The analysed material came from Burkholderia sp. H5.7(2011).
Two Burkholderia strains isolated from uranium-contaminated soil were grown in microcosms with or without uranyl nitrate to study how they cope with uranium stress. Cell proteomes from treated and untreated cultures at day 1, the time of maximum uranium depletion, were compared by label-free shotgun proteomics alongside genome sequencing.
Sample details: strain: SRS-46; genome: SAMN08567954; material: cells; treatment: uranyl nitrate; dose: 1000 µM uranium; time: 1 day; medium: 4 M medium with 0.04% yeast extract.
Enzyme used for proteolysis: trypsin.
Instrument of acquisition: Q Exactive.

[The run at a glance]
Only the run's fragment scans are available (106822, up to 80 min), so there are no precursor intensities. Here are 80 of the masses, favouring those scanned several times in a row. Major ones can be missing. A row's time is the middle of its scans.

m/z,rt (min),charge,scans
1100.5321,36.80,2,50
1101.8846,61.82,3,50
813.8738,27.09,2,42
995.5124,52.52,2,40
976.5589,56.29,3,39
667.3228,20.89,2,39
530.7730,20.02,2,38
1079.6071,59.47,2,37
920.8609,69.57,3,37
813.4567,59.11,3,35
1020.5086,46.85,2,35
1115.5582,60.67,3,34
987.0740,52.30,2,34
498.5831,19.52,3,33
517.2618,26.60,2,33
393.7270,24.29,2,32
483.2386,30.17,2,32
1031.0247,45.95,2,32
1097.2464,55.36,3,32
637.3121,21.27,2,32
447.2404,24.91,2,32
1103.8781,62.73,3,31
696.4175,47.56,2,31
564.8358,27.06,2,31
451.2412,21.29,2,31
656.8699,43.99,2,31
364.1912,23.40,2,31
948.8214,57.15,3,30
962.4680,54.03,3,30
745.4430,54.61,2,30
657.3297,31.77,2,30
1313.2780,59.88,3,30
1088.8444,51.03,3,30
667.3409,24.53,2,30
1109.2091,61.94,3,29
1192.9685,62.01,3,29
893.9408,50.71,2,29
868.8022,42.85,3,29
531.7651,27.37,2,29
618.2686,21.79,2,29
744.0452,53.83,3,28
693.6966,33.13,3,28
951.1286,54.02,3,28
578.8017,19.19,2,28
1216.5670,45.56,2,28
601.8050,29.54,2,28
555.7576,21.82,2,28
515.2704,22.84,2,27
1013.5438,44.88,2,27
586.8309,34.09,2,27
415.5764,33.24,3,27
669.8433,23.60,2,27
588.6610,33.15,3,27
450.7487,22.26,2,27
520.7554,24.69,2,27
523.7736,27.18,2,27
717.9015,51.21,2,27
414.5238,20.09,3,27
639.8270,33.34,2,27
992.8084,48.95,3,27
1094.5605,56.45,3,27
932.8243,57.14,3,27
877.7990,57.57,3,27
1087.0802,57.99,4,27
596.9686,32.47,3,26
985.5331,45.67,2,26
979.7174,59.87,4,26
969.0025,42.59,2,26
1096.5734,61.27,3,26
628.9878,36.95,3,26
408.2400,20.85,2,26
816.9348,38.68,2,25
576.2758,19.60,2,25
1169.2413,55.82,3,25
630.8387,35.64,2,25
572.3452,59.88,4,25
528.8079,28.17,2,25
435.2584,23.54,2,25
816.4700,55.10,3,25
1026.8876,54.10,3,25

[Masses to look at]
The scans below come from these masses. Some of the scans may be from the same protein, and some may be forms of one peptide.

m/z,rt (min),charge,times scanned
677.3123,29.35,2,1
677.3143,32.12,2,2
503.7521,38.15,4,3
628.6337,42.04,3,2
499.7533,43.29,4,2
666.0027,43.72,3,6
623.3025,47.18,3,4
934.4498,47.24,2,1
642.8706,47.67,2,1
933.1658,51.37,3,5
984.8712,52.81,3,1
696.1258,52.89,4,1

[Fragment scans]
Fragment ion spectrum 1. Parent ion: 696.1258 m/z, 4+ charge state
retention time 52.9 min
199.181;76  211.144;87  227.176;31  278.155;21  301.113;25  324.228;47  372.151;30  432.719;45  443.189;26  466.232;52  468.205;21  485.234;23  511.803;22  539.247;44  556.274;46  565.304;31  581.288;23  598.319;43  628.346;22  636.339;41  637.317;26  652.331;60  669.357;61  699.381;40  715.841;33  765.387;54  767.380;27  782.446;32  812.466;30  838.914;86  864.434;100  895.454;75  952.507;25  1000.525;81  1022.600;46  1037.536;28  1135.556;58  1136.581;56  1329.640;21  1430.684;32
Ranked matches:
1) LIADNAALPIIFVTGHGDVPMAVSTMK - secure
Fragment assignments:
| m/z | ion |
|---|---|
| 864.434 | y8 |
| 211.144 | internal LP |
| 838.914 | y16++ |
| 1000.525 | y19++ |
| 199.181 | a2 |
| 895.454 | y17++ |
| 669.357 | b7 |
| 652.331 | b7-NH3 |
| 1135.556 | y11 |
| 765.387 | y15++ |
| 466.232 | y4 |
| 324.228 | internal LPI |
| 432.719 | y8++ |
| 598.319 | b6 |
| 636.339 | y6 |
| 715.841 | y14++ |
| 1430.684 | y14 |
| 782.446 | b8 |
| 227.176 | b2 |
| 565.304 | y5 |
| 372.151 | internal ADNA |
| 767.380 | y7 |
| 301.113 | internal ADN |
| 581.288 | b6-NH3 |
| 1329.640 | y13 |
| 278.155 | y2 |

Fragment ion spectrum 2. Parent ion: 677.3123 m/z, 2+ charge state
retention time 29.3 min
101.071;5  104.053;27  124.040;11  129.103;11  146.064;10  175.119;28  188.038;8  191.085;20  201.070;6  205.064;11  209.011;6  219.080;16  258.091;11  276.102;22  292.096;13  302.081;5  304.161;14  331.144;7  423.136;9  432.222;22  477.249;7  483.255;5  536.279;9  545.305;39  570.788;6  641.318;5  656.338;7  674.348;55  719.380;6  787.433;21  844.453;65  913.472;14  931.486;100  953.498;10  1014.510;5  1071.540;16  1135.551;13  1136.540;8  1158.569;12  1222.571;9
Ranked matches:
1) MSGM(ox)SGLELQER - secure
Fragment assignments:
| m/z | ion |
|---|---|
| 931.486 | y8 |
| 844.453 | y7 |
| 674.348 | y5 |
| 545.305 | y4 |
| 175.119 | y1 |
| 104.053 | imm. M |
| 432.222 | y3 |
| 276.102 | b3 |
| 787.433 | y6 |
| 191.085 | a2 |
| 1071.540 | y10-CH4SO |
| 219.080 | b2 |
| 913.472 | y8-H2O |
| 304.161 | y2 |
| 1135.551 | y10 |
| 292.096 | internal SGM(ox) |
| 1158.569 | y11-CH4SO |
| 205.064 | internal GM(ox) |
| 258.091 | b3-H2O |
| 423.136 | b4 |
| 1222.571 | y11 |
| 656.338 | y5-H2O |
| 201.070 | b2-H2O |
| 101.071 | imm. Q |

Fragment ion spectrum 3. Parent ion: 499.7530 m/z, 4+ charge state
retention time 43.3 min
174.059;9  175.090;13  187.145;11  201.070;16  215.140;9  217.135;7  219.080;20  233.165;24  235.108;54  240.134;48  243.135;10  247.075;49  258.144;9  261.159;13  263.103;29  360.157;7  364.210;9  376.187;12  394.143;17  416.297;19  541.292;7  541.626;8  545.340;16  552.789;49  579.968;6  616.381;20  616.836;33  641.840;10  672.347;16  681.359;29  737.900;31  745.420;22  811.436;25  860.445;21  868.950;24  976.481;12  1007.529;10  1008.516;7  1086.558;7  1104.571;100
Ranked matches:
1) GAMDFIEKPFDEAELRK - secure
Fragment assignments:
| m/z | ion |
|---|---|
| 1104.571 | y9 |
| 235.108 | internal DF-CO |
| 552.789 | y9++ |
| 247.075 | internal MD |
| 240.134 | internal EK-H2O |
| 616.836 | y10++ |
| 737.900 | y12++ |
| 681.359 | y11++ |
| 263.103 | internal DF |
| 811.436 | y13++ |
| 233.165 | internal FI-CO |
| 868.950 | y14++ |
| 745.420 | y6 |
| 860.445 | y7 |
| 616.381 | y5 |
| 219.080 | internal MD-CO |
| 416.297 | y3 |
| 394.143 | internal MDF |
| 545.340 | y4 |
| 672.347 | y11-H2O++ |
| 261.159 | internal FI |
| 376.187 | internal DFI |
| 243.135 | internal IE |
| 1007.529 | y8 |
| 215.140 | internal IE-CO |
| 364.210 | y6-H2O++ |
| 258.144 | internal EK |
| 541.626 | y13+++ iso1 |
| 541.292 | y13+++ |
| 360.157 | internal PFD |
| 1086.558 | y9-H2O |

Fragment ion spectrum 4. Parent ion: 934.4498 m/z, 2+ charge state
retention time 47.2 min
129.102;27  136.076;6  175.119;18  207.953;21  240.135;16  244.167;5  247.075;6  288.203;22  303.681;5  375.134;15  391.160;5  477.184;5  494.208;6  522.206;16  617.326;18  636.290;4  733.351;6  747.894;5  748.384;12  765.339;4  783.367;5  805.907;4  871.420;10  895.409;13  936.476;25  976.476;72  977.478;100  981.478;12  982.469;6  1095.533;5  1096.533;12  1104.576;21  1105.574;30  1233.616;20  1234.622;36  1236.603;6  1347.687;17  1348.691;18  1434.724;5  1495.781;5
Relative to scan 3, the neutral mass is about 128.10 Da lighter. Shifted by that mass: scan 3's y3 to 288.203 (y2 here), y6 to 617.326 (y5 here), y9 to 976.476 (y8 here).
Ranked matches:
1) GAMDFIEKPFDEAELR - secure
Fragment assignments:
| m/z | ion |
|---|---|
| 976.476 | y8 |
| 288.203 | y2 |
| 1104.576 | y9 |
| 1233.616 | y10 |
| 175.119 | y1 |
| 617.326 | y5 |
| 522.206 | b5 |
| 375.134 | b4 |
| 494.208 | a5 |

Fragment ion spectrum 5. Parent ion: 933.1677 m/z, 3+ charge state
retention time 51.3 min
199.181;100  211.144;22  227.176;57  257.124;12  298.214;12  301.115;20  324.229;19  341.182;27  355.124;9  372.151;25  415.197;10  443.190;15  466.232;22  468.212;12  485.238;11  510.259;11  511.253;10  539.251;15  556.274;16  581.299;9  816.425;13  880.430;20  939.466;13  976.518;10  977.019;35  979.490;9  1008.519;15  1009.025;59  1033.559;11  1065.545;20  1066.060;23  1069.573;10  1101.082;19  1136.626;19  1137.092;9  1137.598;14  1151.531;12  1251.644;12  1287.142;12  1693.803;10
Compared with scan 1, this peptide measures about 16.01 Da heavier. Recurring here: scan 1's b2 and y4. Shifted by that mass, divided by the ion's charge: scan 1's y8 to 880.430, y19++ to 1008.519.
Ranked matches:
1) LIADNAALPIIFVTGHGDVPM(ox)AVSTMK - probable
2) LIADNAALPIIFVTGHGDVPMAVSTM(ox)K - outside chance
The peaks do not settle the modification site.
Fragment assignments (first sequence):
| m/z | ion |
|---|---|
| 199.181 | a2 |
| 227.176 | b2 |
| 372.151 | internal ADNA |
| 466.232 | y4 |
| 880.430 | y8 |
| 301.115 | internal ADN |
| 324.229 | internal LPI |
| 1008.519 | y19++ |
| 539.251 | y10-NH3++ |
| 816.425 | y8-CH4SO |
| 257.124 | internal NAA |
| 298.214 | b3 |
| 1251.644 | b25-H2O++ |
| 1151.531 | y11 |
| 510.259 | b5-NH3 |
| 976.518 | y19-CH4SO++ |
| 581.299 | b6-NH3 |
| 979.490 | y9 |

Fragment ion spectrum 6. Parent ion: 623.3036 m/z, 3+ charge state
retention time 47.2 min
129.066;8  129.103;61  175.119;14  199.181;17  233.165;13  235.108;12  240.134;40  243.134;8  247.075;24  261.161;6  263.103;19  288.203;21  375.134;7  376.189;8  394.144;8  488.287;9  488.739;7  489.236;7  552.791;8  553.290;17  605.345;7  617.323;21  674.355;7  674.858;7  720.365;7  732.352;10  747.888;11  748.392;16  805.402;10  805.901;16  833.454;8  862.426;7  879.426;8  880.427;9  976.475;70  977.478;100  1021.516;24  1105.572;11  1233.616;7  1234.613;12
The same neutral mass as scan 4, at another charge and at about the same time. The peaks in common include scan 4's b4, y1, y2, y5, y8 and y10.
Ranked matches:
1) GAMDFIEKPFDEAELR - secure
Fragment assignments:
| m/z | ion |
|---|---|
| 976.475 | y8 |
| 617.323 | y5 |
| 288.203 | y2 |
| 175.119 | y1 |
| 732.352 | y6 |
| 880.427 | y7 iso1 |
| 488.287 | y4 |
| 129.066 | b2 |
| 879.426 | y7 |
| 552.791 | y9++ |
| 376.189 | internal DFI |
| 394.144 | internal MDF |
| 489.236 | y8++ iso1 |
| 488.739 | y8++ |
| 1233.616 | y10 |
| 375.134 | b4 |

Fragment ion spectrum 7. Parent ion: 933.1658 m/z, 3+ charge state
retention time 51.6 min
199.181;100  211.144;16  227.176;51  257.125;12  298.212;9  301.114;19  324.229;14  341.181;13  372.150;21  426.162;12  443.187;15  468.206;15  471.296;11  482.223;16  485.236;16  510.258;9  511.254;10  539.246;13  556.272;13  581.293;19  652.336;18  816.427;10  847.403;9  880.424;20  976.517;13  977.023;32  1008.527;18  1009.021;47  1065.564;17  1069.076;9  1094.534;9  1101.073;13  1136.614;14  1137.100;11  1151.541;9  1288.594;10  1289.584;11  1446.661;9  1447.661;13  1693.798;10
Same precursor as scan 5 and at about the same time. A modification may sit on another residue here, which would move the fragments between the two sites. The peaks in common include scan 5's b2, b3, y8, y11 and y19++.
Ranked matches:
1) LIADNAALPIIFVTGHGDVPMAVSTM(ox)K - probable
Fragment assignments:
| m/z | ion |
|---|---|
| 199.181 | a2 |
| 227.176 | b2 |
| 372.150 | internal ADNA |
| 880.424 | y8 |
| 301.114 | internal ADN |
| 581.293 | y5 |
| 1008.527 | y19++ |
| 652.336 | y6 |
| 211.144 | internal LP |
| 482.223 | y4 |
| 324.229 | internal LPI |
| 539.246 | y10-NH3++ |
| 1447.661 | y14 iso1 |
| 976.517 | y19-CH4SO++ |
| 257.125 | internal NAA |
| 471.296 | internal PIIF |
| 816.427 | y8-CH4SO |
| 1288.594 | y12 |
| 298.212 | b3 |
| 1094.534 | y10 |
| 1151.541 | y11 |
| 510.258 | b5-NH3 |
| 1446.661 | y14 |

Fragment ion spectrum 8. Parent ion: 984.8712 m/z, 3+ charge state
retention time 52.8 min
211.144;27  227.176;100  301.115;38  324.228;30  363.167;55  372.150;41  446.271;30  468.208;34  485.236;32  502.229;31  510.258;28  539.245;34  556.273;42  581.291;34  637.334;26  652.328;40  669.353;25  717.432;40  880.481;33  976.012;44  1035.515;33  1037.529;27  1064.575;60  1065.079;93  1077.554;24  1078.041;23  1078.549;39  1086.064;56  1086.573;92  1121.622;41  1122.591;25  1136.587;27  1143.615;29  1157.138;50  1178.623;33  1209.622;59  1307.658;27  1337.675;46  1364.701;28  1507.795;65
Ranked matches:
1) LIADNAALPIIFVTGHGDVPMAVSTMK(carb)K - outside chance
2) LIADNAALPIIFVTGHGDVPMAVSTMKK(carb) - outside chance
The peaks do not settle the modification site.
Fragment assignments (first sequence):
| m/z | ion |
|---|---|
| 227.176 | b2 |
| 1065.079 | b21-NH3++ |
| 1086.573 | y20++ iso1 |
| 1064.575 | b21-H2O++ |
| 1086.064 | y20++ |
| 372.150 | internal ADNA |
| 652.328 | b7-NH3 |
| 581.291 | b6-NH3 |
| 1035.515 | y9 |
| 324.228 | internal LPI |
| 510.258 | b5-NH3 |
| 1037.529 | y19++ |
| 637.334 | y5 |
| 669.353 | b7 |
| 1077.554 | y20-NH3++ |

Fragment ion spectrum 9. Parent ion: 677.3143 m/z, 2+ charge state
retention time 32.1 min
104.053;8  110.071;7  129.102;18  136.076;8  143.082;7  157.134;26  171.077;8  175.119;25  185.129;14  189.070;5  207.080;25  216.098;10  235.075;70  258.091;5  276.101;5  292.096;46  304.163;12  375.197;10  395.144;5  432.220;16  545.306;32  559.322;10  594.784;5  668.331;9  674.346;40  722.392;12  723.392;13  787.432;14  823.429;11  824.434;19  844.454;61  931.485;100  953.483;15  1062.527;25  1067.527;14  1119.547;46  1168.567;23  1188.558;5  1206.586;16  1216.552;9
The same precursor as scan 2, but 3 min later. A modification may sit on another residue here, which would move the fragments between the two sites. Shared peaks include scan 2's y1, y2, y3, y4, y5, y6, y7 and y8.
Ranked matches:
1) M(ox)SGMSGLELQER - secure
Fragment assignments:
| m/z | ion |
|---|---|
| 931.485 | y8 |
| 235.075 | b2 |
| 844.454 | y7 |
| 292.096 | b3 |
| 1119.547 | y10 |
| 674.346 | y5 |
| 545.306 | y4 |
| 175.119 | y1 |
| 1062.527 | y9 |
| 207.080 | a2 |
| 432.220 | y3 |
| 1206.586 | y11 |
| 787.432 | y6 |
| 304.163 | y2 |
| 104.053 | imm. M |
| 171.077 | b2-CH4SO |
| 276.101 | internal SGM |
| 258.091 | internal SGM-H2O |
| 594.784 | y11-H2O++ |
| 189.070 | internal GM |

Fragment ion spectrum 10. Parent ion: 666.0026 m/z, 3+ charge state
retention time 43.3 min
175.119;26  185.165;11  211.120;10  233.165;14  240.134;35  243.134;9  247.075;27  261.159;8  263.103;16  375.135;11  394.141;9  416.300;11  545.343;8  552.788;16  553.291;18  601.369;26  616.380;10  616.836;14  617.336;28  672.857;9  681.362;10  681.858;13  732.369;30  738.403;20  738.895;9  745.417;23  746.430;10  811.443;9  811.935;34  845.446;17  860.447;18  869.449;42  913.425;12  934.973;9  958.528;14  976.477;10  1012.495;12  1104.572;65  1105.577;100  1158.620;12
Same neutral mass as scan 3, at another charge and at about the same time. The peaks in common include that scan's y5, y6, y7, y9, y9++, y10++, y11++ and y13++.
Ranked matches:
1) GAMDFIEKPFDEAELRK - secure
Fragment assignments:
| m/z | ion |
|---|---|
| 1104.572 | y9 |
| 745.417 | y6 |
| 553.291 | y9++ iso1 |
| 860.447 | y7 |
| 552.788 | y9++ |
| 616.836 | y10++ |
| 681.858 | y11++ iso1 |
| 416.300 | y3 |
| 375.135 | b4 |
| 616.380 | y5 |
| 681.362 | y11++ |
| 811.443 | y13++ |
| 545.343 | y4 |

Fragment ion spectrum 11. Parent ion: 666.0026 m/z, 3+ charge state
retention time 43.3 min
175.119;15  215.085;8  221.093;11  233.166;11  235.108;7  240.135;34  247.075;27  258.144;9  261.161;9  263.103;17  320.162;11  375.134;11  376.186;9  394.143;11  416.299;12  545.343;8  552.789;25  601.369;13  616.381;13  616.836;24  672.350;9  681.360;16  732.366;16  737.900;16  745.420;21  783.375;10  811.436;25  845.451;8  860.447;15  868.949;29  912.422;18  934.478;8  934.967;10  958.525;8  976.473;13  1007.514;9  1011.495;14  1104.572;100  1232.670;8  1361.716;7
The same precursor as scan 10 and at about the same time. Recurring here: scan 10's y5, y6, y7, y9, y9++, y10++, y11++ and y13++.
Ranked matches:
1) GAMDFIEKPFDEAELRK - secure
Fragment assignments:
| m/z | ion |
|---|---|
| 1104.572 | y9 |
| 240.135 | internal EK-H2O |
| 868.949 | y14++ |
| 247.075 | internal MD |
| 552.789 | y9++ |
| 811.436 | y13++ |
| 616.836 | y10++ |
| 745.420 | y6 |
| 263.103 | internal DF |
| 737.900 | y12++ |
| 681.360 | y11++ |
| 860.447 | y7 |
| 616.381 | y5 |
| 416.299 | y3 |
| 233.166 | internal FI-CO |
| 394.143 | internal MDF |
| 375.134 | b4 |
| 376.186 | internal DFI |
| 672.350 | y11-H2O++ |
| 1007.514 | y8 |
| 258.144 | internal EK |
| 261.161 | internal FI |
| 934.478 | y15++ |
| 545.343 | y4 |
| 1232.670 | y10 |
| 1361.716 | y11 |
| 235.108 | internal DF-CO |

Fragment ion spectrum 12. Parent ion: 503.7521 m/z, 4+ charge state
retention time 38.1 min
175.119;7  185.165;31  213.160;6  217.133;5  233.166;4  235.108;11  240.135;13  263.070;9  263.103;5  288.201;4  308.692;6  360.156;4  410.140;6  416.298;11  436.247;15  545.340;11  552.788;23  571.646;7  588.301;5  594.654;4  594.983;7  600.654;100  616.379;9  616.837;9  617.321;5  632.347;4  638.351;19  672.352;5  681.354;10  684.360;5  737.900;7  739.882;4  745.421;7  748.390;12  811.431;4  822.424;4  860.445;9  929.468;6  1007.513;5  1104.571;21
Compared with scan 10, this peptide measures about 15.99 Da heavier. The peaks in common include that scan's y5, y6, y7, y9, y9++, y10++, y11++ and y13++.
Ranked matches:
1) GAM(ox)DFIEKPFDEAELRK - secure
Fragment assignments:
| m/z | ion |
|---|---|
| 552.788 | y9++ |
| 1104.571 | y9 |
| 416.298 | y3 |
| 545.340 | y4 |
| 681.354 | y11++ |
| 860.445 | y7 |
| 616.837 | y10++ |
| 616.379 | y5 |
| 737.900 | y12++ |
| 745.421 | y6 |
| 410.140 | internal M(ox)DF |
| 308.692 | y5++ |
| 1007.513 | y8 |
| 672.352 | y11-H2O++ |
| 360.156 | internal PFD |
| 811.431 | y13++ |

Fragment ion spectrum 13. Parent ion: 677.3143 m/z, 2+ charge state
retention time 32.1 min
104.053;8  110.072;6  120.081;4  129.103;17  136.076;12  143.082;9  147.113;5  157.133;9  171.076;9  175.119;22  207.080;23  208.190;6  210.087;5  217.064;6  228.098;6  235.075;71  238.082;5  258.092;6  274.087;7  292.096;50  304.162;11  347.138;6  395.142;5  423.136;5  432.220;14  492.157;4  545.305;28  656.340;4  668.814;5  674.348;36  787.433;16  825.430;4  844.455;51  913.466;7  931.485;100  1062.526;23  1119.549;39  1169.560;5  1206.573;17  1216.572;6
The same precursor as scan 9 and at about the same time. The peaks in common include that scan's y4, y5, y6, y7, y8, y9, y10 and y11.
Ranked matches:
1) M(ox)SGMSGLELQER - secure
Fragment assignments:
| m/z | ion |
|---|---|
| 931.485 | y8 |
| 235.075 | b2 |
| 844.455 | y7 |
| 292.096 | b3 |
| 1119.549 | y10 |
| 674.348 | y5 |
| 545.305 | y4 |
| 1062.526 | y9 |
| 207.080 | a2 |
| 175.119 | y1 |
| 1206.573 | y11 |
| 787.433 | y6 |
| 432.220 | y3 |
| 304.162 | y2 |
| 171.076 | b2-CH4SO |
| 104.053 | imm. M |
| 274.087 | b3-H2O |
| 228.098 | b3-CH4SO |
| 217.064 | b2-H2O |
| 395.142 | a4 |
| 423.136 | b4 |
| 656.340 | y5-H2O |
| 492.157 | b5-H2O |

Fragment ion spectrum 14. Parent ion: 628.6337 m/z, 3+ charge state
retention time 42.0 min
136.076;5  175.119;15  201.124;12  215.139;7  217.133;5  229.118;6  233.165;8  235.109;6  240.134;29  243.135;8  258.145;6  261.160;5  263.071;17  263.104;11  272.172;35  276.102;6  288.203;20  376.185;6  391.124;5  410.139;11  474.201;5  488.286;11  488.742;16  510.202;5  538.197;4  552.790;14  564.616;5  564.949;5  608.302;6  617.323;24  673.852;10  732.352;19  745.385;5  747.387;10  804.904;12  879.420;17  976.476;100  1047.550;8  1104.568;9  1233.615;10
Relative to scan 6, the neutral mass is about 15.99 Da heavier. Recurring here: that scan's y4, y5, y6, y7, y8, y8++, y9++ and y10. Shifted by that mass: scan 6's b4 to 391.124.
Ranked matches:
1) GAM(ox)DFIEKPFDEAELR - secure
Fragment assignments:
| m/z | ion |
|---|---|
| 976.476 | y8 |
| 240.134 | internal EK-H2O |
| 617.323 | y5 |
| 288.203 | y2 |
| 732.352 | y6 |
| 879.420 | y7 |
| 263.071 | internal M(ox)D |
| 488.742 | y8++ |
| 175.119 | y1 |
| 552.790 | y9++ |
| 804.904 | y13++ |
| 263.104 | internal DF |
| 410.139 | internal M(ox)DF |
| 488.286 | y4 |
| 747.387 | y12++ |
| 673.852 | y11++ |
| 1233.615 | y10 |
| 1104.568 | y9 |
| 233.165 | internal FI-CO |
| 243.135 | internal IE |
| 215.139 | internal IE-CO |
| 258.145 | internal EK |
| 276.102 | b3 |
| 235.109 | internal DF-CO |
| 608.302 | y10-H2O++ |
| 376.185 | internal DFI |
| 391.124 | b4 |
| 261.160 | internal FI |
| 510.202 | a5 |
| 474.201 | b5-CH4SO |
| 538.197 | b5 |

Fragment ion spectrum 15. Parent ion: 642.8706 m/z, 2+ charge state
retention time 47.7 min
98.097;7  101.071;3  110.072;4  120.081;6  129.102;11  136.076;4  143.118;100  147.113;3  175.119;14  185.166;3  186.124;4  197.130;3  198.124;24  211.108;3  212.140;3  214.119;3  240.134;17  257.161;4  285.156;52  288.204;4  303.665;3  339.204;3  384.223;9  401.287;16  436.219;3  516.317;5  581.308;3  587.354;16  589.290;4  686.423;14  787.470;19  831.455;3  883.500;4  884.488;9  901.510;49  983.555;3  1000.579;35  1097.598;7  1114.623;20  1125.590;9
Ranked matches:
1) (cam)-LNVNTVADLLR - probable
Fragment assignments:
| m/z | ion |
|---|---|
| 143.118 | a1 |
| 285.156 | b2 |
| 901.510 | y8 |
| 1000.579 | y9 |
| 1114.623 | y10 |
| 787.470 | y7 |
| 401.287 | y3 |
| 587.354 | y5 |
| 175.119 | y1 |
| 686.423 | y6 |
| 884.488 | y8-NH3 |
| 384.223 | b3 |
| 1097.598 | y10-NH3 |
| 516.317 | y4 |
| 257.161 | a2 |
| 883.500 | y8-H2O |
| 186.124 | internal NV-CO |
| 288.204 | y2 |
| 983.555 | y9-NH3 |
| 214.119 | internal NV |
| 581.308 | b5-H2O |

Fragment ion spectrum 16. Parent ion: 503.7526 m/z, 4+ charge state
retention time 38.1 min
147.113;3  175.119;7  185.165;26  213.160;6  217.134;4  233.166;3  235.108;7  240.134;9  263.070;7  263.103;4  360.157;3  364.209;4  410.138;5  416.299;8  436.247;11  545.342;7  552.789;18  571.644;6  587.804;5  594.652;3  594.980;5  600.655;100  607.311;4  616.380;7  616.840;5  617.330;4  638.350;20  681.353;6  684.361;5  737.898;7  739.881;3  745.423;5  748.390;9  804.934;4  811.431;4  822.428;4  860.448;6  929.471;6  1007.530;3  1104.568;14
Same precursor as scan 12 and at about the same time. Shared peaks include that scan's y6, y7, y9, y9++, y10++, y11++, y12++ and y13++.
Ranked matches:
1) GAM(ox)DFIEKPFDEAELRK - secure
Fragment assignments:
| m/z | ion |
|---|---|
| 552.789 | y9++ |
| 1104.568 | y9 |
| 416.299 | y3 |
| 737.898 | y12++ |
| 545.342 | y4 |
| 616.380 | y5 |
| 860.448 | y7 |
| 681.353 | y11++ |
| 745.423 | y6 |
| 616.840 | y10++ |
| 410.138 | internal M(ox)DF |
| 811.431 | y13++ |
| 364.209 | y6-H2O++ |
| 360.157 | internal PFD |
| 147.113 | y1 |

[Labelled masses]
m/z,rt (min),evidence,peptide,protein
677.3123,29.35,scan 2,MSGM(ox)SGLELQER,styR
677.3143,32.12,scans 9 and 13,M(ox)SGMSGLELQER,styR
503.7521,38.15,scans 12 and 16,GAM(ox)DFIEKPFDEAELRK,styR
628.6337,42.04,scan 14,GAM(ox)DFIEKPFDEAELR,styR
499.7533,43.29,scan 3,GAMDFIEKPFDEAELRK,styR
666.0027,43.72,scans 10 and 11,GAMDFIEKPFDEAELRK,styR
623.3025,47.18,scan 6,GAMDFIEKPFDEAELR,styR
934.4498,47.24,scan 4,GAMDFIEKPFDEAELR,styR
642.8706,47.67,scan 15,(cam)-LNVNTVADLLR,styR
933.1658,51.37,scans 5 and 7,LIADNAALPIIFVTGHGDVPMAVSTM(ox)K,styR
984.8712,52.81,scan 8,LIADNAALPIIFVTGHGDVPMAVSTMK(carb)K (only a guess),"styR, if the peptide is right"
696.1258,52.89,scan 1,LIADNAALPIIFVTGHGDVPMAVSTMK,styR

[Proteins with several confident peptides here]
- Scans 1, 2, 3, 4, 5, 6, 7, 9, 10, 11, 12, 13, 14, 15 and 16: 5 peptides of Response regulator (styR, A0A095FFG9, Burkholderia cepacia). These scans cover residues 67-105, 107-123 and 194-204 of its 212 residues. Scan 8 may belong here too.